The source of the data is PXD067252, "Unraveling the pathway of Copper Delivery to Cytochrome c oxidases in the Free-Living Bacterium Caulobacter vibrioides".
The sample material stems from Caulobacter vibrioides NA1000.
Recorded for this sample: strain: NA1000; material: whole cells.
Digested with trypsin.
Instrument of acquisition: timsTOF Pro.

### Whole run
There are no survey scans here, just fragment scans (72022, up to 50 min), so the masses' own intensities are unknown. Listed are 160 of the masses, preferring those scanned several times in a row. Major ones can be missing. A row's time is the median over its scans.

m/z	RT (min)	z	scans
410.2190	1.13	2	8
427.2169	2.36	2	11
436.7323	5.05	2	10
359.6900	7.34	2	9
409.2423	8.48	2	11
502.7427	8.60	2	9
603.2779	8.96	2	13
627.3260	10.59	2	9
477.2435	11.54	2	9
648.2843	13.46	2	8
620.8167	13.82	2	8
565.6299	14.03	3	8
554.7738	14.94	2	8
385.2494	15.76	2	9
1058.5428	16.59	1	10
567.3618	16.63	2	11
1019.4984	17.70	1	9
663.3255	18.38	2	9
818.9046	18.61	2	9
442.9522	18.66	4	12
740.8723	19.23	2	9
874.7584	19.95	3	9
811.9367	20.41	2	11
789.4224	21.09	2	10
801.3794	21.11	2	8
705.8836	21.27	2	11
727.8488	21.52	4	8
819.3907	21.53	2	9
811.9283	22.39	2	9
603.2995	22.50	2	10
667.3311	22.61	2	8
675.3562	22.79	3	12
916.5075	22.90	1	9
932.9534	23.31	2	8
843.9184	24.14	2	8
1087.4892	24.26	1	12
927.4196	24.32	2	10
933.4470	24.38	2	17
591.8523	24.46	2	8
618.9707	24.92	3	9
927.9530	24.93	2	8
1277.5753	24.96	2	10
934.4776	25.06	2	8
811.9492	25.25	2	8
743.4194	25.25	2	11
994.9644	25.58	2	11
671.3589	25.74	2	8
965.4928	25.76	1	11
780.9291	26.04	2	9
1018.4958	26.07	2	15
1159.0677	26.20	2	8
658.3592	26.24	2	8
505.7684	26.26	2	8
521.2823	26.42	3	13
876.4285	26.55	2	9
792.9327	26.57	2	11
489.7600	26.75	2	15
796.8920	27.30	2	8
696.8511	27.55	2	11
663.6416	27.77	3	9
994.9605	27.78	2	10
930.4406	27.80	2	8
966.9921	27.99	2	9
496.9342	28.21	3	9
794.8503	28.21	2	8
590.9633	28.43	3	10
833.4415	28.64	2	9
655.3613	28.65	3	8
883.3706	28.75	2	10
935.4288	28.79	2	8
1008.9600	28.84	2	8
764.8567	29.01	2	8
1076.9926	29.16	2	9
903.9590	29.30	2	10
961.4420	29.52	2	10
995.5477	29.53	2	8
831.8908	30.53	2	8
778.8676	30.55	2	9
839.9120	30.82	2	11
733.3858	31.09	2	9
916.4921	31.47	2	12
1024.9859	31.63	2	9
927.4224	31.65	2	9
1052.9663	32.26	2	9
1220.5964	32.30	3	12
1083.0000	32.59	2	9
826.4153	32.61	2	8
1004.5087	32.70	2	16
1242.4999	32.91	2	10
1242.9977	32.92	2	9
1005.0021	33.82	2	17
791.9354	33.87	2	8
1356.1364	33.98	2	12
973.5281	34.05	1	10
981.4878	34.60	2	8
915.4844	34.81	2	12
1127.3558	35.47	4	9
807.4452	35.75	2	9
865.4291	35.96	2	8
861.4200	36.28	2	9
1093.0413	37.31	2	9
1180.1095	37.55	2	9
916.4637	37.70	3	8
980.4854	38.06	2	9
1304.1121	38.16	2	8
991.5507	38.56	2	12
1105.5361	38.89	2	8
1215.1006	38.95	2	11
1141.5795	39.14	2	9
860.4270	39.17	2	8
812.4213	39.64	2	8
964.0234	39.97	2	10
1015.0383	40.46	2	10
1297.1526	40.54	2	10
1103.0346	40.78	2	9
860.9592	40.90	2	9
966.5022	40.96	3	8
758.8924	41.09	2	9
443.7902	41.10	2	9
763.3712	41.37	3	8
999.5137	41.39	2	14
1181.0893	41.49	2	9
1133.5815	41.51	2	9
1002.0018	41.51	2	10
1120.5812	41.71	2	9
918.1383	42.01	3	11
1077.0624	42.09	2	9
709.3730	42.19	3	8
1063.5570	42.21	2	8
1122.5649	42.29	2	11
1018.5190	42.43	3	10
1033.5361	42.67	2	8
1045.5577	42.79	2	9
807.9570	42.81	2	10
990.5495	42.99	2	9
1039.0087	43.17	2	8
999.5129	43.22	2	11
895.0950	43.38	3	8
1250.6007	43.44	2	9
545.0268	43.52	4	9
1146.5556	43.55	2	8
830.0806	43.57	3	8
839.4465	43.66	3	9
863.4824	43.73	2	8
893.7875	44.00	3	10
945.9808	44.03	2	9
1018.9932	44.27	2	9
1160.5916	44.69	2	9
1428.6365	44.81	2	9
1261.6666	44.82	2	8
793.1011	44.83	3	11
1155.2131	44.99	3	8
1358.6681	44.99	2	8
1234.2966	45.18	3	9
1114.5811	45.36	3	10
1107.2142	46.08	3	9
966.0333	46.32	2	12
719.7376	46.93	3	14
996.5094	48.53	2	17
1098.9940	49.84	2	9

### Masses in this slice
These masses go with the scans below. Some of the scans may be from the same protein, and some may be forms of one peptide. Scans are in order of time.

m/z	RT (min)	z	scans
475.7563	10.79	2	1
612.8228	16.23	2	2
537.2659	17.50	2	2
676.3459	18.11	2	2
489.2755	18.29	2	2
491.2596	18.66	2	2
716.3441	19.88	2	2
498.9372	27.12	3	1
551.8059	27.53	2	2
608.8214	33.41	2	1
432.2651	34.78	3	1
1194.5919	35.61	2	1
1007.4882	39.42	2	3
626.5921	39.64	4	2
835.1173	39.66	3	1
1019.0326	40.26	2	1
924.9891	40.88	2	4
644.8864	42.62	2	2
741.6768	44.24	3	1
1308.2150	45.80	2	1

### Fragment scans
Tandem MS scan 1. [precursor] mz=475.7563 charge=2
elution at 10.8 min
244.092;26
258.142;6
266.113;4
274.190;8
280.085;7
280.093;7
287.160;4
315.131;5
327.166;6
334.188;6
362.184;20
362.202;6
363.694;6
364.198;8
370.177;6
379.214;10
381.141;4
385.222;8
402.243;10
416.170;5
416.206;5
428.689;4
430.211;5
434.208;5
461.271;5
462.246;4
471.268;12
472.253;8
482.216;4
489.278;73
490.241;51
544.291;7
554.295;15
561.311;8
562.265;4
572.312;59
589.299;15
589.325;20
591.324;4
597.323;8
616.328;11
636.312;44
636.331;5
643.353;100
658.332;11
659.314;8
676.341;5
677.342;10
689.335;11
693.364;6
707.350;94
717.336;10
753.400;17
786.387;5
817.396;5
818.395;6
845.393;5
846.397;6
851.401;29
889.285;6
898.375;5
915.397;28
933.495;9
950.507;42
First choice: (pyro)-ELHQVSQK
Confidence: toss-up
Other contenders: none
Fragment assignments:
244.092;26 n/a
258.142;6 y2-NH3
266.113;4 n/a
274.190;8 n/a
280.085;7 n/a
280.093;7 n/a
287.160;4 n/a
315.131;5 n/a
327.166;6 n/a
334.188;6 a3
362.184;20 b3
362.202;6 y3
363.694;6 y6 2+
364.198;8 n/a
370.177;6 n/a
379.214;10 n/a
381.141;4 n/a
385.222;8 n/a
402.243;10 n/a
416.170;5 n/a
416.206;5 n/a
428.689;4 n/a
430.211;5 n/a
434.208;5 n/a
461.271;5 y4
462.246;4 a4
471.268;12 n/a
472.253;8 n/a
482.216;4 n/a
489.278;73 n/a
490.241;51 b4
544.291;7 n/a
554.295;15 n/a
561.311;8 a5
562.265;4 n/a
572.312;59 y5-NH3
589.299;15 b5
589.325;20 y5
591.324;4 n/a
597.323;8 n/a
616.328;11 n/a
636.312;44 n/a
636.331;5 n/a
643.353;100 n/a
658.332;11 b6-H2O
659.314;8 b6-NH3
676.341;5 b6
677.342;10 n/a
689.335;11 n/a
693.364;6 n/a
707.350;94 n/a
717.336;10 n/a
753.400;17 n/a
786.387;5 b7-H2O
817.396;5 n/a
818.395;6 n/a
845.393;5 n/a
846.397;6 n/a
851.401;29 n/a
889.285;6 n/a
898.375;5 n/a
915.397;28 n/a
933.495;9 n/a
950.507;42 precursor

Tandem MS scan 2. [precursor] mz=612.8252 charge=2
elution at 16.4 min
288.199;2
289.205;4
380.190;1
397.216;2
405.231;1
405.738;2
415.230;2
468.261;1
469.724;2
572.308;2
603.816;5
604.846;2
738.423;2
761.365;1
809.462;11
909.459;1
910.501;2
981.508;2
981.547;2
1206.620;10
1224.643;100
First choice: SRDQIHAEIR
Confidence: very likely
Other contenders: none
Fragment assignments:
288.199;2 y2
289.205;4 n/a
380.190;1 n/a
397.216;2 n/a
405.231;1 n/a
405.738;2 n/a
415.230;2 n/a
468.261;1 n/a
469.724;2 n/a
572.308;2 n/a
603.816;5 precursor-H2O 2+
604.846;2 n/a
738.423;2 y6
761.365;1 n/a
809.462;11 n/a
909.459;1 n/a
910.501;2 n/a
981.508;2 y8
981.547;2 n/a
1206.620;10 n/a
1224.643;100 precursor

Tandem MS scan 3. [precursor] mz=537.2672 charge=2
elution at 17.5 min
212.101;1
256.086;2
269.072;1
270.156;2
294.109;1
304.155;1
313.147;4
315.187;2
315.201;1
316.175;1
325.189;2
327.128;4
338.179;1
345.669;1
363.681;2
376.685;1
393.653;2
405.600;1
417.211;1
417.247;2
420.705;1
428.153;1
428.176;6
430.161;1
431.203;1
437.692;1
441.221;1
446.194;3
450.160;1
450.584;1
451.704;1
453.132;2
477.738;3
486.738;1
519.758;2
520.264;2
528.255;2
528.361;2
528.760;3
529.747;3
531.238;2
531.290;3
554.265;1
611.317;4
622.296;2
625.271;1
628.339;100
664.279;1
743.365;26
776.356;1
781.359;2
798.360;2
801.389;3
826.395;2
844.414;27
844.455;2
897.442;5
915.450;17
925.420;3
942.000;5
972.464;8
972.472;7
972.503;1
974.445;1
First choice: TGATDPNLER
Confidence: near certain
Other contenders: none
Fragment assignments:
212.101;1 b3-H2O
256.086;2 n/a
269.072;1 n/a
270.156;2 n/a
294.109;1 n/a
304.155;1 n/a
313.147;4 b4-H2O
315.187;2 n/a
315.201;1 n/a
316.175;1 n/a
325.189;2 int. PNL
327.128;4 int. DPN
338.179;1 n/a
345.669;1 n/a
363.681;2 n/a
376.685;1 n/a
393.653;2 n/a
405.600;1 n/a
417.211;1 n/a
417.247;2 y3
420.705;1 n/a
428.153;1 n/a
428.176;6 b5-H2O
430.161;1 n/a
431.203;1 n/a
437.692;1 n/a
441.221;1 n/a
446.194;3 n/a
450.160;1 n/a
450.584;1 n/a
451.704;1 n/a
453.132;2 n/a
477.738;3 y9-H2O 2+
486.738;1 y9 2+
519.758;2 n/a
520.264;2 n/a
528.255;2 precursor-H2O 2+
528.361;2 n/a
528.760;3 n/a
529.747;3 n/a
531.238;2 n/a
531.290;3 y4
554.265;1 n/a
611.317;4 y5-NH3
622.296;2 n/a
625.271;1 n/a
628.339;100 y5
664.279;1 n/a
743.365;26 y6
776.356;1 n/a
781.359;2 n/a
798.360;2 n/a
801.389;3 n/a
826.395;2 y7-H2O
844.414;27 y7
844.455;2 n/a
897.442;5 y8-H2O
915.450;17 y8
925.420;3 n/a
942.000;5 n/a
972.464;8 n/a
972.472;7 y9
972.503;1 n/a
974.445;1 n/a

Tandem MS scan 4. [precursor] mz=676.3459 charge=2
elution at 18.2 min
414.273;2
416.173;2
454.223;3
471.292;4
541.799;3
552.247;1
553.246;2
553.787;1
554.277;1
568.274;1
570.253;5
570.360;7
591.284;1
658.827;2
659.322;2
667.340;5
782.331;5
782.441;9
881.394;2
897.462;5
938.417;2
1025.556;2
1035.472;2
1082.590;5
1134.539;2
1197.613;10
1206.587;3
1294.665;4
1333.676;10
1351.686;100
First choice: PGDDEVIATAHVK
Confidence: toss-up
Other contenders: none
Fragment assignments:
414.273;2 n/a
416.173;2 n/a
454.223;3 n/a
471.292;4 n/a
541.799;3 y10 2+
552.247;1 n/a
553.246;2 n/a
553.787;1 n/a
554.277;1 n/a
568.274;1 n/a
570.253;5 n/a
570.360;7 n/a
591.284;1 n/a
658.827;2 n/a
659.322;2 n/a
667.340;5 precursor-H2O 2+
782.331;5 n/a
782.441;9 n/a
881.394;2 n/a
897.462;5 n/a
938.417;2 n/a
1025.556;2 n/a
1035.472;2 n/a
1082.590;5 y10
1134.539;2 n/a
1197.613;10 y11
1206.587;3 n/a
1294.665;4 n/a
1333.676;10 n/a
1351.686;100 precursor

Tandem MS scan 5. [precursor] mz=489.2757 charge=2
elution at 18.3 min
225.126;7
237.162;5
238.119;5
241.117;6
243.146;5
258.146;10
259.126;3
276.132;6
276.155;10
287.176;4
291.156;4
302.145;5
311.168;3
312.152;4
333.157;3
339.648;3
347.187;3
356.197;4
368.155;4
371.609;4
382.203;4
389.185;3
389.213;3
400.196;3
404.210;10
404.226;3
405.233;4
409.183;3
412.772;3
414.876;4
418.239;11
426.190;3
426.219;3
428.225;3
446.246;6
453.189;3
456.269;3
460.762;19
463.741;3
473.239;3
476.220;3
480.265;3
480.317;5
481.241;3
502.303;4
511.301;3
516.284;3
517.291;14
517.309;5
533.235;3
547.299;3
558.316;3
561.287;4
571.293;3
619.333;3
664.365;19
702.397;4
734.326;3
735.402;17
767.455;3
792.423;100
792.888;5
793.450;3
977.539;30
First choice: GKGAFLGAEK
Confidence: near certain
Other contenders: none
Fragment assignments:
225.126;7 n/a
237.162;5 n/a
238.119;5 n/a
241.117;6 n/a
243.146;5 b3
258.146;10 y2-H2O
259.126;3 y2-NH3
276.132;6 int. GAF
276.155;10 y2
287.176;4 n/a
291.156;4 n/a
302.145;5 n/a
311.168;3 n/a
312.152;4 n/a
333.157;3 n/a
339.648;3 n/a
347.187;3 y3
356.197;4 n/a
368.155;4 n/a
371.609;4 n/a
382.203;4 n/a
389.185;3 n/a
389.213;3 n/a
400.196;3 n/a
404.210;10 y4
404.226;3 int. KGAF
405.233;4 n/a
409.183;3 n/a
412.772;3 n/a
414.876;4 n/a
418.239;11 n/a
426.190;3 n/a
426.219;3 n/a
428.225;3 n/a
446.246;6 n/a
453.189;3 n/a
456.269;3 n/a
460.762;19 y9 2+
463.741;3 n/a
473.239;3 n/a
476.220;3 n/a
480.265;3 precursor-H2O 2+
480.317;5 n/a
481.241;3 n/a
502.303;4 n/a
511.301;3 n/a
516.284;3 n/a
517.291;14 y5
517.309;5 n/a
533.235;3 n/a
547.299;3 n/a
558.316;3 n/a
561.287;4 n/a
571.293;3 n/a
619.333;3 n/a
664.365;19 y6
702.397;4 b8
734.326;3 n/a
735.402;17 y7
767.455;3 n/a
792.423;100 y8
792.888;5 n/a
793.450;3 n/a
977.539;30 precursor

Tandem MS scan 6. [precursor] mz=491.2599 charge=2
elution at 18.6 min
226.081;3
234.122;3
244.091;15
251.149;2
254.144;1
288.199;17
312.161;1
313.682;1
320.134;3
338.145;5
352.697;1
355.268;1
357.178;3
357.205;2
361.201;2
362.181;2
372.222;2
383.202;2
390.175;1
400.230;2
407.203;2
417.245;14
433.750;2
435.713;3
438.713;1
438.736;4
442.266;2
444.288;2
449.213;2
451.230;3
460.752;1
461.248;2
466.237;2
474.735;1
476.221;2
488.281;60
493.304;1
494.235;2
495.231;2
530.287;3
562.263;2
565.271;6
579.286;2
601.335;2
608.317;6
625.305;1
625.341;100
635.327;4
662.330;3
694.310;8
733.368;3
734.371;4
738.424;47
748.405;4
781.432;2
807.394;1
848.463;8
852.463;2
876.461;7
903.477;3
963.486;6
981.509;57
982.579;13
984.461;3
First choice: DQIHAEIR
Confidence: near certain
Other contenders: none
Fragment assignments:
226.081;3 b2-H2O
234.122;3 n/a
244.091;15 b2
251.149;2 int. IH
254.144;1 n/a
288.199;17 y2
312.161;1 n/a
313.682;1 n/a
320.134;3 int. HAE-H2O
338.145;5 int. HAE
352.697;1 n/a
355.268;1 n/a
357.178;3 b3
357.205;2 n/a
361.201;2 y6-NH3 2+
362.181;2 n/a
372.222;2 n/a
383.202;2 n/a
390.175;1 n/a
400.230;2 n/a
407.203;2 n/a
417.245;14 y3
433.750;2 y7 2+
435.713;3 n/a
438.713;1 n/a
438.736;4 n/a
442.266;2 n/a
444.288;2 n/a
449.213;2 n/a
451.230;3 int. IHAE
460.752;1 n/a
461.248;2 n/a
466.237;2 a4
474.735;1 n/a
476.221;2 b4-H2O
488.281;60 y4
493.304;1 n/a
494.235;2 b4
495.231;2 n/a
530.287;3 n/a
562.263;2 n/a
565.271;6 b5
579.286;2 n/a
601.335;2 n/a
608.317;6 y5-NH3
625.305;1 n/a
625.341;100 y5
635.327;4 n/a
662.330;3 n/a
694.310;8 b6
733.368;3 n/a
734.371;4 n/a
738.424;47 y6
748.405;4 n/a
781.432;2 n/a
807.394;1 b7
848.463;8 y7-H2O
852.463;2 n/a
876.461;7 n/a
903.477;3 n/a
963.486;6 n/a
981.509;57 precursor
982.579;13 n/a
984.461;3 n/a

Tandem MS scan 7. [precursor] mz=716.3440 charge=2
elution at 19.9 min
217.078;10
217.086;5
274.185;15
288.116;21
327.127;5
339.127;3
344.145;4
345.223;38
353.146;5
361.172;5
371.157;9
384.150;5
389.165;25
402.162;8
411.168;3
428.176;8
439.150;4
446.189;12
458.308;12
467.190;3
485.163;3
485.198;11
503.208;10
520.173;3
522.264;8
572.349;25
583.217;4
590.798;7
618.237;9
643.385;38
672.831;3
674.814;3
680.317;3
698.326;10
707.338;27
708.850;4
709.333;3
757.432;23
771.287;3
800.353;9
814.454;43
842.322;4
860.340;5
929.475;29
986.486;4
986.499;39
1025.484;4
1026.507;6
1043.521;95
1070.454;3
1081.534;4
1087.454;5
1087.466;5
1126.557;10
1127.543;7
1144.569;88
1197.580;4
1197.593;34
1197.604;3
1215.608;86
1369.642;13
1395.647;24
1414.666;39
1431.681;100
First choice: SEATGGDGNANIAVR
Confidence: near certain
Other contenders: none
Fragment assignments:
217.078;10 b2
217.086;5 n/a
274.185;15 y2
288.116;21 b3
327.127;5 n/a
339.127;3 n/a
344.145;4 n/a
345.223;38 y3
353.146;5 n/a
361.172;5 a4
371.157;9 b4-H2O
384.150;5 n/a
389.165;25 b4
402.162;8 n/a
411.168;3 n/a
428.176;8 b5-H2O
439.150;4 n/a
446.189;12 b5
458.308;12 y4
467.190;3 n/a
485.163;3 n/a
485.198;11 b6-H2O
503.208;10 b6
520.173;3 n/a
522.264;8 y11 2+
572.349;25 y5
583.217;4 n/a
590.798;7 n/a
618.237;9 b7
643.385;38 y6
672.831;3 y14 2+
674.814;3 n/a
680.317;3 n/a
698.326;10 n/a
707.338;27 precursor-H2O 2+
708.850;4 n/a
709.333;3 n/a
757.432;23 y7
771.287;3 b9-H2O
800.353;9 n/a
814.454;43 y8
842.322;4 b10-H2O
860.340;5 b10
929.475;29 y9
986.486;4 n/a
986.499;39 y10
1025.484;4 n/a
1026.507;6 y11-NH3
1043.521;95 y11
1070.454;3 b12-NH3
1081.534;4 n/a
1087.454;5 n/a
1087.466;5 b12
1126.557;10 y12-H2O
1127.543;7 y12-NH3
1144.569;88 y12
1197.580;4 n/a
1197.593;34 y13-H2O
1197.604;3 n/a
1215.608;86 y13
1369.642;13 n/a
1395.647;24 n/a
1414.666;39 n/a
1431.681;100 precursor

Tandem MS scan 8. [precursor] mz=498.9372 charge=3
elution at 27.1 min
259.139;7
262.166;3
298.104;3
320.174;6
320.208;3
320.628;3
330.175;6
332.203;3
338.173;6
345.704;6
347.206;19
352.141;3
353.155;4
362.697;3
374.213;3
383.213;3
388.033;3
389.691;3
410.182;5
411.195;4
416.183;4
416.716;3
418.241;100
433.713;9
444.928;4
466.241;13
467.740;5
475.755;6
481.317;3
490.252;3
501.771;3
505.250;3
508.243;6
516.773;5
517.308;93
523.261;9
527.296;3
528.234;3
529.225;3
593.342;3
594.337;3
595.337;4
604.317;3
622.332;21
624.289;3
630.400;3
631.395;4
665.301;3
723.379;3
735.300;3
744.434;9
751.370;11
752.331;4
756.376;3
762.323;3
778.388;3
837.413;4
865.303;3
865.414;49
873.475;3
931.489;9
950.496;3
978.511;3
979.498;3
First choice: LSHQGVENIVAATR
Confidence: near certain
Other contenders: none
Fragment assignments:
259.139;7 y2-NH3
262.166;3 n/a
298.104;3 n/a
320.174;6 b3-H2O
320.208;3 n/a
320.628;3 n/a
330.175;6 y3-NH3
332.203;3 n/a
338.173;6 n/a
345.704;6 n/a
347.206;19 y3
352.141;3 n/a
353.155;4 int. SHQ
362.697;3 n/a
374.213;3 n/a
383.213;3 n/a
388.033;3 n/a
389.691;3 n/a
410.182;5 n/a
411.195;4 n/a
416.183;4 n/a
416.716;3 n/a
418.241;100 y4
433.713;9 n/a
444.928;4 n/a
466.241;13 b4
467.740;5 n/a
475.755;6 n/a
481.317;3 n/a
490.252;3 n/a
501.771;3 n/a
505.250;3 b5-H2O
508.243;6 n/a
516.773;5 n/a
517.308;93 y5
523.261;9 b5
527.296;3 n/a
528.234;3 n/a
529.225;3 n/a
593.342;3 n/a
594.337;3 a6
595.337;4 n/a
604.317;3 b6-H2O
622.332;21 b6
624.289;3 n/a
630.400;3 y6
631.395;4 n/a
665.301;3 n/a
723.379;3 a7
735.300;3 n/a
744.434;9 y7
751.370;11 b7
752.331;4 n/a
756.376;3 n/a
762.323;3 n/a
778.388;3 n/a
837.413;4 n/a
865.303;3 n/a
865.414;49 b8
873.475;3 y8
931.489;9 n/a
950.496;3 n/a
978.511;3 b9
979.498;3 n/a

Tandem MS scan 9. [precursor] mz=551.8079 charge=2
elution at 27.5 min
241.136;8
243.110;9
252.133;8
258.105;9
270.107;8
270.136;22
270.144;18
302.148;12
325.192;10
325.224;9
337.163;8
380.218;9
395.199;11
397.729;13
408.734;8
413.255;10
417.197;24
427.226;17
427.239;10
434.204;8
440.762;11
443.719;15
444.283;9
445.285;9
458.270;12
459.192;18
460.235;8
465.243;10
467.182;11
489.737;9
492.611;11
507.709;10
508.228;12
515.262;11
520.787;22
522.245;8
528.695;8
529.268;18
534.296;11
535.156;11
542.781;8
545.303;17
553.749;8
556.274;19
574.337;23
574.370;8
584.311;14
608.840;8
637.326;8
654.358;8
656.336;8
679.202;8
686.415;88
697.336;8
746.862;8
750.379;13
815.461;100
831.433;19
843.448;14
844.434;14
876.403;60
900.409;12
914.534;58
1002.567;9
First choice: TSVEIQNAIK
Confidence: very likely
Other contenders: none
Fragment assignments:
241.136;8 n/a
243.110;9 n/a
252.133;8 n/a
258.105;9 n/a
270.107;8 n/a
270.136;22 n/a
270.144;18 b3-H2O
302.148;12 n/a
325.192;10 n/a
325.224;9 n/a
337.163;8 n/a
380.218;9 n/a
395.199;11 n/a
397.729;13 n/a
408.734;8 n/a
413.255;10 n/a
417.197;24 b4
427.226;17 int. IQNA
427.239;10 n/a
434.204;8 n/a
440.762;11 n/a
443.719;15 n/a
444.283;9 n/a
445.285;9 y4
458.270;12 n/a
459.192;18 n/a
460.235;8 n/a
465.243;10 n/a
467.182;11 n/a
489.737;9 n/a
492.611;11 n/a
507.709;10 n/a
508.228;12 n/a
515.262;11 n/a
520.787;22 n/a
522.245;8 n/a
528.695;8 n/a
529.268;18 n/a
534.296;11 n/a
535.156;11 n/a
542.781;8 n/a
545.303;17 n/a
553.749;8 n/a
556.274;19 n/a
574.337;23 n/a
574.370;8 n/a
584.311;14 n/a
608.840;8 n/a
637.326;8 n/a
654.358;8 n/a
656.336;8 n/a
679.202;8 n/a
686.415;88 y6
697.336;8 n/a
746.862;8 n/a
750.379;13 n/a
815.461;100 y7
831.433;19 n/a
843.448;14 n/a
844.434;14 n/a
876.403;60 n/a
900.409;12 n/a
914.534;58 y8
1002.567;9 n/a

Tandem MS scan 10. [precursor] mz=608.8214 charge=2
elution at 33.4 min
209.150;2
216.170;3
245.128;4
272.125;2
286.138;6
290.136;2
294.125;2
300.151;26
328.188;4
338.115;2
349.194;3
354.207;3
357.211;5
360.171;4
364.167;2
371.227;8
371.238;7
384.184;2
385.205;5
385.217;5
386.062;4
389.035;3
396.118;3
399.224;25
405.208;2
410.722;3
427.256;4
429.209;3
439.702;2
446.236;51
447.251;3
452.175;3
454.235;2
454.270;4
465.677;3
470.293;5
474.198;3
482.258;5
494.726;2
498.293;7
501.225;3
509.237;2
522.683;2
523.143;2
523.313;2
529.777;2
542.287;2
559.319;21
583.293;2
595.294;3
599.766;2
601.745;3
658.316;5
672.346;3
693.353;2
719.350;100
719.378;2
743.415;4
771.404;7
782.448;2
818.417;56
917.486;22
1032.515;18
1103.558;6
First choice: LADVVC(cam)LPSSR
Confidence: near certain
Other contenders: none
Fragment assignments:
209.150;2 n/a
216.170;3 n/a
245.128;4 n/a
272.125;2 int. PSS
286.138;6 int. ADV
290.136;2 n/a
294.125;2 n/a
300.151;26 b3
328.188;4 n/a
338.115;2 n/a
349.194;3 n/a
354.207;3 n/a
357.211;5 n/a
360.171;4 n/a
364.167;2 n/a
371.227;8 a4
371.238;7 n/a
384.184;2 n/a
385.205;5 int. ADVV
385.217;5 n/a
386.062;4 n/a
389.035;3 n/a
396.118;3 n/a
399.224;25 b4
405.208;2 n/a
410.722;3 n/a
427.256;4 n/a
429.209;3 y4-NH3
439.702;2 n/a
446.236;51 y4
447.251;3 n/a
452.175;3 n/a
454.235;2 n/a
454.270;4 n/a
465.677;3 n/a
470.293;5 n/a
474.198;3 int. DVVC(cam)
482.258;5 n/a
494.726;2 n/a
498.293;7 b5
501.225;3 n/a
509.237;2 n/a
522.683;2 n/a
523.143;2 n/a
523.313;2 n/a
529.777;2 n/a
542.287;2 y5-NH3
559.319;21 y5
583.293;2 n/a
595.294;3 n/a
599.766;2 n/a
601.745;3 n/a
658.316;5 b6
672.346;3 n/a
693.353;2 n/a
719.350;100 y6
719.378;2 n/a
743.415;4 a7
771.404;7 b7
782.448;2 n/a
818.417;56 y7
917.486;22 y8
1032.515;18 y9
1103.558;6 y10

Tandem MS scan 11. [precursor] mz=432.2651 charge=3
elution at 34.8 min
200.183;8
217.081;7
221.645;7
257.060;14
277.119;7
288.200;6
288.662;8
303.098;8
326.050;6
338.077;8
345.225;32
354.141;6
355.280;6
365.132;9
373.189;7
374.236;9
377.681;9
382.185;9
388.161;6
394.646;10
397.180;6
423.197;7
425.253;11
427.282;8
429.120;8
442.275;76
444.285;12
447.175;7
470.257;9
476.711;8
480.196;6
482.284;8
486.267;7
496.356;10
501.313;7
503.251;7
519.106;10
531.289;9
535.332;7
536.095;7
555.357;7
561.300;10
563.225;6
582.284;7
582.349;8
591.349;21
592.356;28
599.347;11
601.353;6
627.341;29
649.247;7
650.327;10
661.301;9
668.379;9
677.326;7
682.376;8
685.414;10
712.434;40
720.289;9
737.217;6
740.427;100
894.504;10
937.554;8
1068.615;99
First choice: LLLRDELPVAR
Confidence: near certain
Other contenders: none
Fragment assignments:
200.183;8 n/a
217.081;7 n/a
221.645;7 y4 2+
257.060;14 n/a
277.119;7 n/a
288.200;6 n/a
288.662;8 n/a
303.098;8 n/a
326.050;6 n/a
338.077;8 n/a
345.225;32 y3
354.141;6 n/a
355.280;6 n/a
365.132;9 n/a
373.189;7 n/a
374.236;9 n/a
377.681;9 n/a
382.185;9 n/a
388.161;6 n/a
394.646;10 n/a
397.180;6 n/a
423.197;7 n/a
425.253;11 y4-NH3
427.282;8 n/a
429.120;8 n/a
442.275;76 y4
444.285;12 n/a
447.175;7 n/a
470.257;9 n/a
476.711;8 n/a
480.196;6 n/a
482.284;8 n/a
486.267;7 n/a
496.356;10 b4
501.313;7 n/a
503.251;7 n/a
519.106;10 n/a
531.289;9 n/a
535.332;7 n/a
536.095;7 n/a
555.357;7 y5
561.300;10 n/a
563.225;6 n/a
582.284;7 n/a
582.349;8 y10-H2O 2+
591.349;21 y10 2+
592.356;28 n/a
599.347;11 n/a
601.353;6 n/a
627.341;29 n/a
649.247;7 n/a
650.327;10 n/a
661.301;9 n/a
668.379;9 n/a
677.326;7 n/a
682.376;8 n/a
685.414;10 n/a
712.434;40 a6
720.289;9 n/a
737.217;6 n/a
740.427;100 b6
894.504;10 n/a
937.554;8 n/a
1068.615;99 y9

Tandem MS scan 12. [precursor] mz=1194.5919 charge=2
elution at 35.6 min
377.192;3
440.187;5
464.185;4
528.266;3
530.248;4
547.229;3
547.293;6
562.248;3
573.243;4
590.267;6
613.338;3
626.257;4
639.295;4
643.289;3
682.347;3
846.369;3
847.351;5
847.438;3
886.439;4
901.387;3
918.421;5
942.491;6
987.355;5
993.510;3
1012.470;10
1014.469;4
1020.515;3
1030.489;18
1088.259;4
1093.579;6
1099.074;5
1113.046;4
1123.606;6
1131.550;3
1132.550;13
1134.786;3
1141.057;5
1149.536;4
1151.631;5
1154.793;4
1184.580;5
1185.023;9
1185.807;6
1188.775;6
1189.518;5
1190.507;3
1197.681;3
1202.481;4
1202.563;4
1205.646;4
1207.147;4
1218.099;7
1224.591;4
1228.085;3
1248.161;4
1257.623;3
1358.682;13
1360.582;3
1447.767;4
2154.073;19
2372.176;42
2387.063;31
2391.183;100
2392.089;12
First choice: YANGPSAGQAITAPGSLNGNGLAMR
Confidence: very likely
Other contenders: none
Fragment assignments:
377.192;3 y3
440.187;5 n/a
464.185;4 n/a
528.266;3 n/a
530.248;4 n/a
547.229;3 n/a
547.293;6 y5
562.248;3 n/a
573.243;4 n/a
590.267;6 b6
613.338;3 n/a
626.257;4 n/a
639.295;4 n/a
643.289;3 b7-H2O
682.347;3 n/a
846.369;3 b9
847.351;5 n/a
847.438;3 n/a
886.439;4 n/a
901.387;3 n/a
918.421;5 n/a
942.491;6 n/a
987.355;5 n/a
993.510;3 n/a
1012.470;10 b11-H2O
1014.469;4 n/a
1020.515;3 y22 2+
1030.489;18 b11
1088.259;4 n/a
1093.579;6 n/a
1099.074;5 n/a
1113.046;4 y24 2+
1123.606;6 n/a
1131.550;3 b12
1132.550;13 n/a
1134.786;3 n/a
1141.057;5 n/a
1149.536;4 n/a
1151.631;5 n/a
1154.793;4 n/a
1184.580;5 b13-H2O
1185.023;9 n/a
1185.807;6 n/a
1188.775;6 n/a
1189.518;5 n/a
1190.507;3 n/a
1197.681;3 n/a
1202.481;4 n/a
1202.563;4 b13
1205.646;4 n/a
1207.147;4 n/a
1218.099;7 n/a
1224.591;4 n/a
1228.085;3 n/a
1248.161;4 n/a
1257.623;3 y13
1358.682;13 y14
1360.582;3 n/a
1447.767;4 n/a
2154.073;19 y23
2372.176;42 n/a
2387.063;31 n/a
2391.183;100 n/a
2392.089;12 n/a

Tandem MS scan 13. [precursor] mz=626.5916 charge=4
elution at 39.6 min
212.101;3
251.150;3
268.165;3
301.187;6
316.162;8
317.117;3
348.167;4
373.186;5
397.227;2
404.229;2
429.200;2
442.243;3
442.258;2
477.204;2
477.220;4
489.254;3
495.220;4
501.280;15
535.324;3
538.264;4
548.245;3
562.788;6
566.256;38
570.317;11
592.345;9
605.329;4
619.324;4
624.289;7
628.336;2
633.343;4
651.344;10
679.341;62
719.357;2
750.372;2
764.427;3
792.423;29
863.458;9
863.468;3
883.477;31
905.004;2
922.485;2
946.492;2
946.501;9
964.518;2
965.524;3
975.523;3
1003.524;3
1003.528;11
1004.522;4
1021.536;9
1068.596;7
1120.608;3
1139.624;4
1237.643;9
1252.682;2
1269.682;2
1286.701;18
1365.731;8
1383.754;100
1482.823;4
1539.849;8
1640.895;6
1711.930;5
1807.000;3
First choice: HLDEAILATGVPFAGKPGHGQFLK
Confidence: near certain
Other contenders: none
Fragment assignments:
212.101;3 n/a
251.150;3 b2
268.165;3 y4 2+
301.187;6 n/a
316.162;8 n/a
317.117;3 n/a
348.167;4 b3-H2O
373.186;5 int. PFAG
397.227;2 n/a
404.229;2 int. FAGK
429.200;2 int. LDEA
442.243;3 y8 2+
442.258;2 n/a
477.204;2 b4-H2O
477.220;4 int. PGHGQ
489.254;3 n/a
495.220;4 b4
501.280;15 int. PFAGK
535.324;3 y4
538.264;4 a5
548.245;3 b5-H2O
562.788;6 n/a
566.256;38 b5
570.317;11 y11 2+
592.345;9 y5
605.329;4 n/a
619.324;4 n/a
624.289;7 int. PGHGQF
628.336;2 n/a
633.343;4 n/a
651.344;10 a6
679.341;62 b6
719.357;2 n/a
750.372;2 n/a
764.427;3 a7
792.423;29 b7
863.458;9 b8
863.468;3 n/a
883.477;31 y8
905.004;2 n/a
922.485;2 n/a
946.492;2 n/a
946.501;9 b9-H2O
964.518;2 b9
965.524;3 b9 M+1
975.523;3 n/a
1003.524;3 b10-H2O
1003.528;11 n/a
1004.522;4 n/a
1021.536;9 b10
1068.596;7 y10
1120.608;3 b11
1139.624;4 y11
1237.643;9 n/a
1252.682;2 n/a
1269.682;2 y12-NH3
1286.701;18 y12
1365.731;8 n/a
1383.754;100 y13
1482.823;4 y14
1539.849;8 y15
1640.895;6 y16
1711.930;5 y17
1807.000;3 y18-H2O

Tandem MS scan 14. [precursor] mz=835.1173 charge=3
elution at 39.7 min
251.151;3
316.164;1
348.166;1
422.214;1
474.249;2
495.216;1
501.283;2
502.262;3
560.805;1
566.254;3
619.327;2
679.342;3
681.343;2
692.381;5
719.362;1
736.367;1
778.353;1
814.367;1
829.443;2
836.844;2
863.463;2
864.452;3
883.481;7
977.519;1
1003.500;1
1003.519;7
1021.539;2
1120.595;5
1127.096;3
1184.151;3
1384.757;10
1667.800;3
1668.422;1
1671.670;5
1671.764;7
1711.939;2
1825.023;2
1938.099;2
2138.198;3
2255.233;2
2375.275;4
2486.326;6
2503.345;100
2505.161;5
The same neutral mass as scan 13, at another charge and at about the same time. Recurring here: scan 13's b4, b5, b6, b8, b10, b11, y8 and y17.
First choice: HLDEAILATGVPFAGKPGHGQFLK
Confidence: very likely
Other contenders: none
Fragment assignments:
251.151;3 b2
316.164;1 int. PFA
348.166;1 b3-H2O
422.214;1 n/a
474.249;2 n/a
495.216;1 b4
501.283;2 int. PFAGK
502.262;3 b10-H2O 2+
560.805;1 b11 2+
566.254;3 b5
619.327;2 n/a
679.342;3 b6
681.343;2 n/a
692.381;5 y13 2+
719.362;1 n/a
736.367;1 n/a
778.353;1 n/a
814.367;1 n/a
829.443;2 precursor-NH3 3+
836.844;2 n/a
863.463;2 b8
864.452;3 n/a
883.481;7 y8
977.519;1 n/a
1003.500;1 n/a
1003.519;7 b10-H2O
1021.539;2 b10
1120.595;5 b11
1127.096;3 y22 2+
1184.151;3 n/a
1384.757;10 n/a
1667.800;3 n/a
1668.422;1 n/a
1671.670;5 n/a
1671.764;7 n/a
1711.939;2 y17
1825.023;2 y18
1938.099;2 y19
2138.198;3 y21
2255.233;2 n/a
2375.275;4 n/a
2486.326;6 n/a
2503.345;100 precursor
2505.161;5 n/a

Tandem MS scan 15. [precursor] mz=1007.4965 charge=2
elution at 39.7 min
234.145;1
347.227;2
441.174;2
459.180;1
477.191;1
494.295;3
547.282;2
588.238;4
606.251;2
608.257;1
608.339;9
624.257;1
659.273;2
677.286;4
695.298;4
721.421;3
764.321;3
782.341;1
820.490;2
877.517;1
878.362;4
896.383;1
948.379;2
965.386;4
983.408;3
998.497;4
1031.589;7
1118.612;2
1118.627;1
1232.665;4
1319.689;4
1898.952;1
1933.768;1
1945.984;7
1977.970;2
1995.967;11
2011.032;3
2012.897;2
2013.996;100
First choice: GGSSSTFASNSPGGVINFISK
Confidence: near certain
Other contenders: none
Fragment assignments:
234.145;1 y2
347.227;2 y3
441.174;2 n/a
459.180;1 b6-H2O
477.191;1 b6
494.295;3 y4
547.282;2 n/a
588.238;4 n/a
606.251;2 b7-H2O
608.257;1 n/a
608.339;9 y5
624.257;1 b7
659.273;2 n/a
677.286;4 b8-H2O
695.298;4 b8
721.421;3 y6
764.321;3 b9-H2O
782.341;1 b9
820.490;2 y7
877.517;1 y8
878.362;4 b10-H2O
896.383;1 b10
948.379;2 n/a
965.386;4 b11-H2O
983.408;3 b11
998.497;4 precursor-H2O 2+
1031.589;7 y10
1118.612;2 n/a
1118.627;1 y11
1232.665;4 y12
1319.689;4 y13
1898.952;1 n/a
1933.768;1 n/a
1945.984;7 n/a
1977.970;2 n/a
1995.967;11 n/a
2011.032;3 n/a
2012.897;2 n/a
2013.996;100 n/a

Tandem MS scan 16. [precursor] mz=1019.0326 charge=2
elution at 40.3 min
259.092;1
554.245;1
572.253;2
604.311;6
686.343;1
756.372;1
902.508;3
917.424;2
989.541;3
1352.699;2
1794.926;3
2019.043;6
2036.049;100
First choice: EIAEEISYLSGLKPMTGAK
Confidence: very likely
Other contenders: none
Fragment assignments:
259.092;1 n/a
554.245;1 b5-H2O
572.253;2 b5
604.311;6 y6
686.343;1 n/a
756.372;1 n/a
902.508;3 y9
917.424;2 b8-H2O
989.541;3 y10
1352.699;2 n/a
1794.926;3 y17
2019.043;6 n/a
2036.049;100 n/a

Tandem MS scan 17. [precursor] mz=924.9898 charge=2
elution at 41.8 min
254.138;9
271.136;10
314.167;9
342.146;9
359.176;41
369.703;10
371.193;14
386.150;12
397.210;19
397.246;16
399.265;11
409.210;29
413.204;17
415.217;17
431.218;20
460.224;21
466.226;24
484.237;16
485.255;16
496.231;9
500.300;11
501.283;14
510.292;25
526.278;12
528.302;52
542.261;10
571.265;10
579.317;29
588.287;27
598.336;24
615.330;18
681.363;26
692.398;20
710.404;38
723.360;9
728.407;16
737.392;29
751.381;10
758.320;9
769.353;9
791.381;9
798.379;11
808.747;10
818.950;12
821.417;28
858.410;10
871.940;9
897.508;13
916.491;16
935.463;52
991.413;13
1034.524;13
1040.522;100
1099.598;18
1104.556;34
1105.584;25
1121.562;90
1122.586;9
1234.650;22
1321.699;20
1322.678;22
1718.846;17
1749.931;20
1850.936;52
First choice: LAETLSLSVNANNLFDK
Confidence: near certain
Other contenders: none
Fragment assignments:
254.138;9 n/a
271.136;10 n/a
314.167;9 b3
342.146;9 n/a
359.176;41 n/a
369.703;10 n/a
371.193;14 n/a
386.150;12 n/a
397.210;19 b4-H2O
397.246;16 n/a
399.265;11 n/a
409.210;29 y3
413.204;17 n/a
415.217;17 b4
431.218;20 n/a
460.224;21 n/a
466.226;24 n/a
484.237;16 n/a
485.255;16 n/a
496.231;9 n/a
500.300;11 n/a
501.283;14 n/a
510.292;25 b5-H2O
526.278;12 n/a
528.302;52 b5
542.261;10 n/a
571.265;10 n/a
579.317;29 n/a
588.287;27 n/a
598.336;24 n/a
615.330;18 b6
681.363;26 n/a
692.398;20 n/a
710.404;38 b7-H2O
723.360;9 n/a
728.407;16 b7
737.392;29 n/a
751.381;10 n/a
758.320;9 n/a
769.353;9 n/a
791.381;9 n/a
798.379;11 n/a
808.747;10 n/a
818.950;12 n/a
821.417;28 y7
858.410;10 n/a
871.940;9 n/a
897.508;13 n/a
916.491;16 precursor-NH3 2+
935.463;52 y8
991.413;13 n/a
1034.524;13 y9
1040.522;100 n/a
1099.598;18 b11
1104.556;34 n/a
1105.584;25 n/a
1121.562;90 y10
1122.586;9 n/a
1234.650;22 y11
1321.699;20 y12
1322.678;22 n/a
1718.846;17 y16-NH3
1749.931;20 n/a
1850.936;52 n/a

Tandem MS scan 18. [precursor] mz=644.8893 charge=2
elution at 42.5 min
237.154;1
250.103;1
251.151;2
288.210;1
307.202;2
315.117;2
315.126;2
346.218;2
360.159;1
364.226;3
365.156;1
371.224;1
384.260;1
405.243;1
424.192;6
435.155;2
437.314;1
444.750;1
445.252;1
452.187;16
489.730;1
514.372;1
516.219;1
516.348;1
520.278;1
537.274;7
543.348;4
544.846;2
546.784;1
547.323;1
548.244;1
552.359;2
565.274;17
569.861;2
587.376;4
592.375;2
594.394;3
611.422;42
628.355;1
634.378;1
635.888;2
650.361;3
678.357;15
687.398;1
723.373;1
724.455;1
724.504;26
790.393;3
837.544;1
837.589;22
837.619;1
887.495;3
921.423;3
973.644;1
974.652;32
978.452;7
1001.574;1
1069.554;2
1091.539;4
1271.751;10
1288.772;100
First choice: DAQHLIPLLLR
Confidence: near certain
Other contenders: none
Fragment assignments:
237.154;1 n/a
250.103;1 n/a
251.151;2 int. HL
288.210;1 n/a
307.202;2 n/a
315.117;2 n/a
315.126;2 b3
346.218;2 n/a
360.159;1 n/a
364.226;3 n/a
365.156;1 n/a
371.224;1 n/a
384.260;1 y3-NH3
405.243;1 n/a
424.192;6 a4
435.155;2 b4-NH3
437.314;1 int. LIPL
444.750;1 b8 2+
445.252;1 b8 2+ M+1
452.187;16 b4
489.730;1 n/a
514.372;1 y4
516.219;1 n/a
516.348;1 n/a
520.278;1 n/a
537.274;7 a5
543.348;4 y9-NH3 2+
544.846;2 n/a
546.784;1 n/a
547.323;1 n/a
548.244;1 b5-NH3
552.359;2 n/a
565.274;17 b5
569.861;2 n/a
587.376;4 y10 2+
592.375;2 n/a
594.394;3 y5-NH3
611.422;42 y5
628.355;1 n/a
634.378;1 n/a
635.888;2 precursor-H2O 2+
650.361;3 a6
678.357;15 b6
687.398;1 n/a
723.373;1 n/a
724.455;1 n/a
724.504;26 y6
790.393;3 n/a
837.544;1 n/a
837.589;22 y7
837.619;1 n/a
887.495;3 n/a
921.423;3 n/a
973.644;1 n/a
974.652;32 y8
978.452;7 n/a
1001.574;1 b9
1069.554;2 n/a
1091.539;4 n/a
1271.751;10 n/a
1288.772;100 precursor

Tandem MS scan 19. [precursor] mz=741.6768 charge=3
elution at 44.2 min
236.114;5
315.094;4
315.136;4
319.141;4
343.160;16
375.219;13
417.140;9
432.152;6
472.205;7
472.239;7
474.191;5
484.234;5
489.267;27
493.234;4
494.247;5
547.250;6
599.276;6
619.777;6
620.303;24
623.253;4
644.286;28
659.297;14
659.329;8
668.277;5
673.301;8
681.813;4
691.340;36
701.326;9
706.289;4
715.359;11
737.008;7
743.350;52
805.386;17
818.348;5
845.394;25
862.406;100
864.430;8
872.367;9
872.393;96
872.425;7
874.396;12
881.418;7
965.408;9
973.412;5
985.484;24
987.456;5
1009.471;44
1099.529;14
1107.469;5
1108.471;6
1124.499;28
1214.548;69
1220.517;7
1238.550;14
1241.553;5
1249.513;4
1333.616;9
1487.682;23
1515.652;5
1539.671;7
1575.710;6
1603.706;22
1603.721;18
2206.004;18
First choice: IHMFDVEINDFGNAMNDLK
Confidence: near certain
Other contenders: none
Fragment assignments:
236.114;5 n/a
315.094;4 n/a
315.136;4 n/a
319.141;4 int. FGN
343.160;16 int. IND
375.219;13 y3
417.140;9 n/a
432.152;6 int. AMND
472.205;7 int. EIND
472.239;7 y4-NH3
474.191;5 n/a
484.234;5 b8-H2O 2+
489.267;27 y4
493.234;4 n/a
494.247;5 n/a
547.250;6 n/a
599.276;6 b10-NH3 2+
619.777;6 y11 2+
620.303;24 y5
623.253;4 n/a
644.286;28 b5
659.297;14 n/a
659.329;8 n/a
668.277;5 n/a
673.301;8 n/a
681.813;4 n/a
691.340;36 y6
701.326;9 n/a
706.289;4 n/a
715.359;11 a6
737.008;7 n/a
743.350;52 b6
805.386;17 y7
818.348;5 n/a
845.394;25 y8-NH3
862.406;100 y8
864.430;8 n/a
872.367;9 n/a
872.393;96 b7
872.425;7 n/a
874.396;12 n/a
881.418;7 n/a
965.408;9 n/a
973.412;5 b17-H2O 2+
985.484;24 b8
987.456;5 n/a
1009.471;44 y9
1099.529;14 b9
1107.469;5 y10-NH3
1108.471;6 y10-NH3 M+1
1124.499;28 y10
1214.548;69 b10
1220.517;7 y11-H2O
1238.550;14 y11
1241.553;5 n/a
1249.513;4 n/a
1333.616;9 y12-H2O
1487.682;23 n/a
1515.652;5 b13-NH3
1539.671;7 n/a
1575.710;6 n/a
1603.706;22 n/a
1603.721;18 b14
2206.004;18 n/a

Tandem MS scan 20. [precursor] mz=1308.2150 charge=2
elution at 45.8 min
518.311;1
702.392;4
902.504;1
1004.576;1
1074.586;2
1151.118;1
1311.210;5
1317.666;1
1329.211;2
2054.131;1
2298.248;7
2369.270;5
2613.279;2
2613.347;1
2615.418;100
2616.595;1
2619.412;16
First choice: FVAPFPAEVLSAQALATSIGGAGATLR
Confidence: toss-up
Other contenders: none
Fragment assignments:
518.311;1 n/a
702.392;4 y8
902.504;1 y10
1004.576;1 n/a
1074.586;2 y12
1151.118;1 n/a
1311.210;5 n/a
1317.666;1 n/a
1329.211;2 n/a
2054.131;1 y22
2298.248;7 y24
2369.270;5 y25
2613.279;2 n/a
2613.347;1 n/a
2615.418;100 precursor
2616.595;1 n/a
2619.412;16 n/a

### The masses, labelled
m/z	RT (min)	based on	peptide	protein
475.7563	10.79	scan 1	(pyro)-ELHQVSQK (uncertain)	suhB, if the peptide is right
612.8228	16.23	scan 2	SRDQIHAEIR	UrcA family protein (A0A0H3IA78)
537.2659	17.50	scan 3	TGATDPNLER	DUF2336 domain-containing protein (A0A0H3C584)
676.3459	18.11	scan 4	PGDDEVIATAHVK (uncertain)	Uncharacterized protein (A0A0H3C3U6), if the peptide is right
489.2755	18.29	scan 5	GKGAFLGAEK	suhB
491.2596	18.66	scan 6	DQIHAEIR	UrcA family protein (A0A0H3IA78)
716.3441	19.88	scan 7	SEATGGDGNANIAVR	TonB-dependent receptor SucA (A0A0H3C7C3)
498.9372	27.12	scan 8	LSHQGVENIVAATR	DUF2336 domain-containing protein (A0A0H3C584)
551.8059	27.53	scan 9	TSVEIQNAIK	UrcA family protein (A0A0H3IA78)
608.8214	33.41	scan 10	LADVVC(cam)LPSSR	DUF2336 domain-containing protein (A0A0H3C584)
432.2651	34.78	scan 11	LLLRDELPVAR	DUF2336 domain-containing protein (A0A0H3C584)
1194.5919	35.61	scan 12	YANGPSAGQAITAPGSLNGNGLAMR	TonB-dependent receptor SucA (A0A0H3C7C3)
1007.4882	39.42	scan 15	GGSSSTFASNSPGGVINFISK	TonB-dependent receptor SucA (A0A0H3C7C3)
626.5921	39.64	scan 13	HLDEAILATGVPFAGKPGHGQFLK	suhB
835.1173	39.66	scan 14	HLDEAILATGVPFAGKPGHGQFLK	suhB
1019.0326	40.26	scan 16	EIAEEISYLSGLKPMTGAK	DUF2336 domain-containing protein (A0A0H3C584)
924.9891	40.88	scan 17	LAETLSLSVNANNLFDK	TonB-dependent receptor SucA (A0A0H3C7C3)
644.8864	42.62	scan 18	DAQHLIPLLLR	DUF2336 domain-containing protein (A0A0H3C584)
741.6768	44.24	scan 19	IHMFDVEINDFGNAMNDLK	TonB-dependent receptor SucA (A0A0H3C7C3)
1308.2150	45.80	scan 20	FVAPFPAEVLSAQALATSIGGAGATLR (uncertain)	TonB-dependent receptor SucA (A0A0H3C7C3), if the peptide is right

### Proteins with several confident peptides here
- Scans 2, 6 and 9: 3 peptides of UrcA family protein (CCNA_03896, A0A0H3IA78). These scans cover residues 37-46 and 105-114 of its 155 residues.
- Scans 3, 8, 10, 11, 16 and 18: 6 peptides of DUF2336 domain-containing protein (CCNA_00997, A0A0H3C584). These scans cover residues 30-40, 85-95, 158-182, 277-295 and 334-343 of its 407 residues.
- Scans 5, 13 and 14: 2 peptides of Inositol-1-monophosphatase (suhB, Q9A3D5). These scans cover residues 124-133 and 142-165 of its 256 residues. Scan 1 may belong here too.
- Scans 7, 12, 15, 17 and 19: 5 peptides of TonB-dependent receptor SucA (CCNA_01194, A0A0H3C7C3). These scans cover residues 87-101, 151-171, 374-417 and 764-780 of its 817 residues. Scan 20 may belong here too.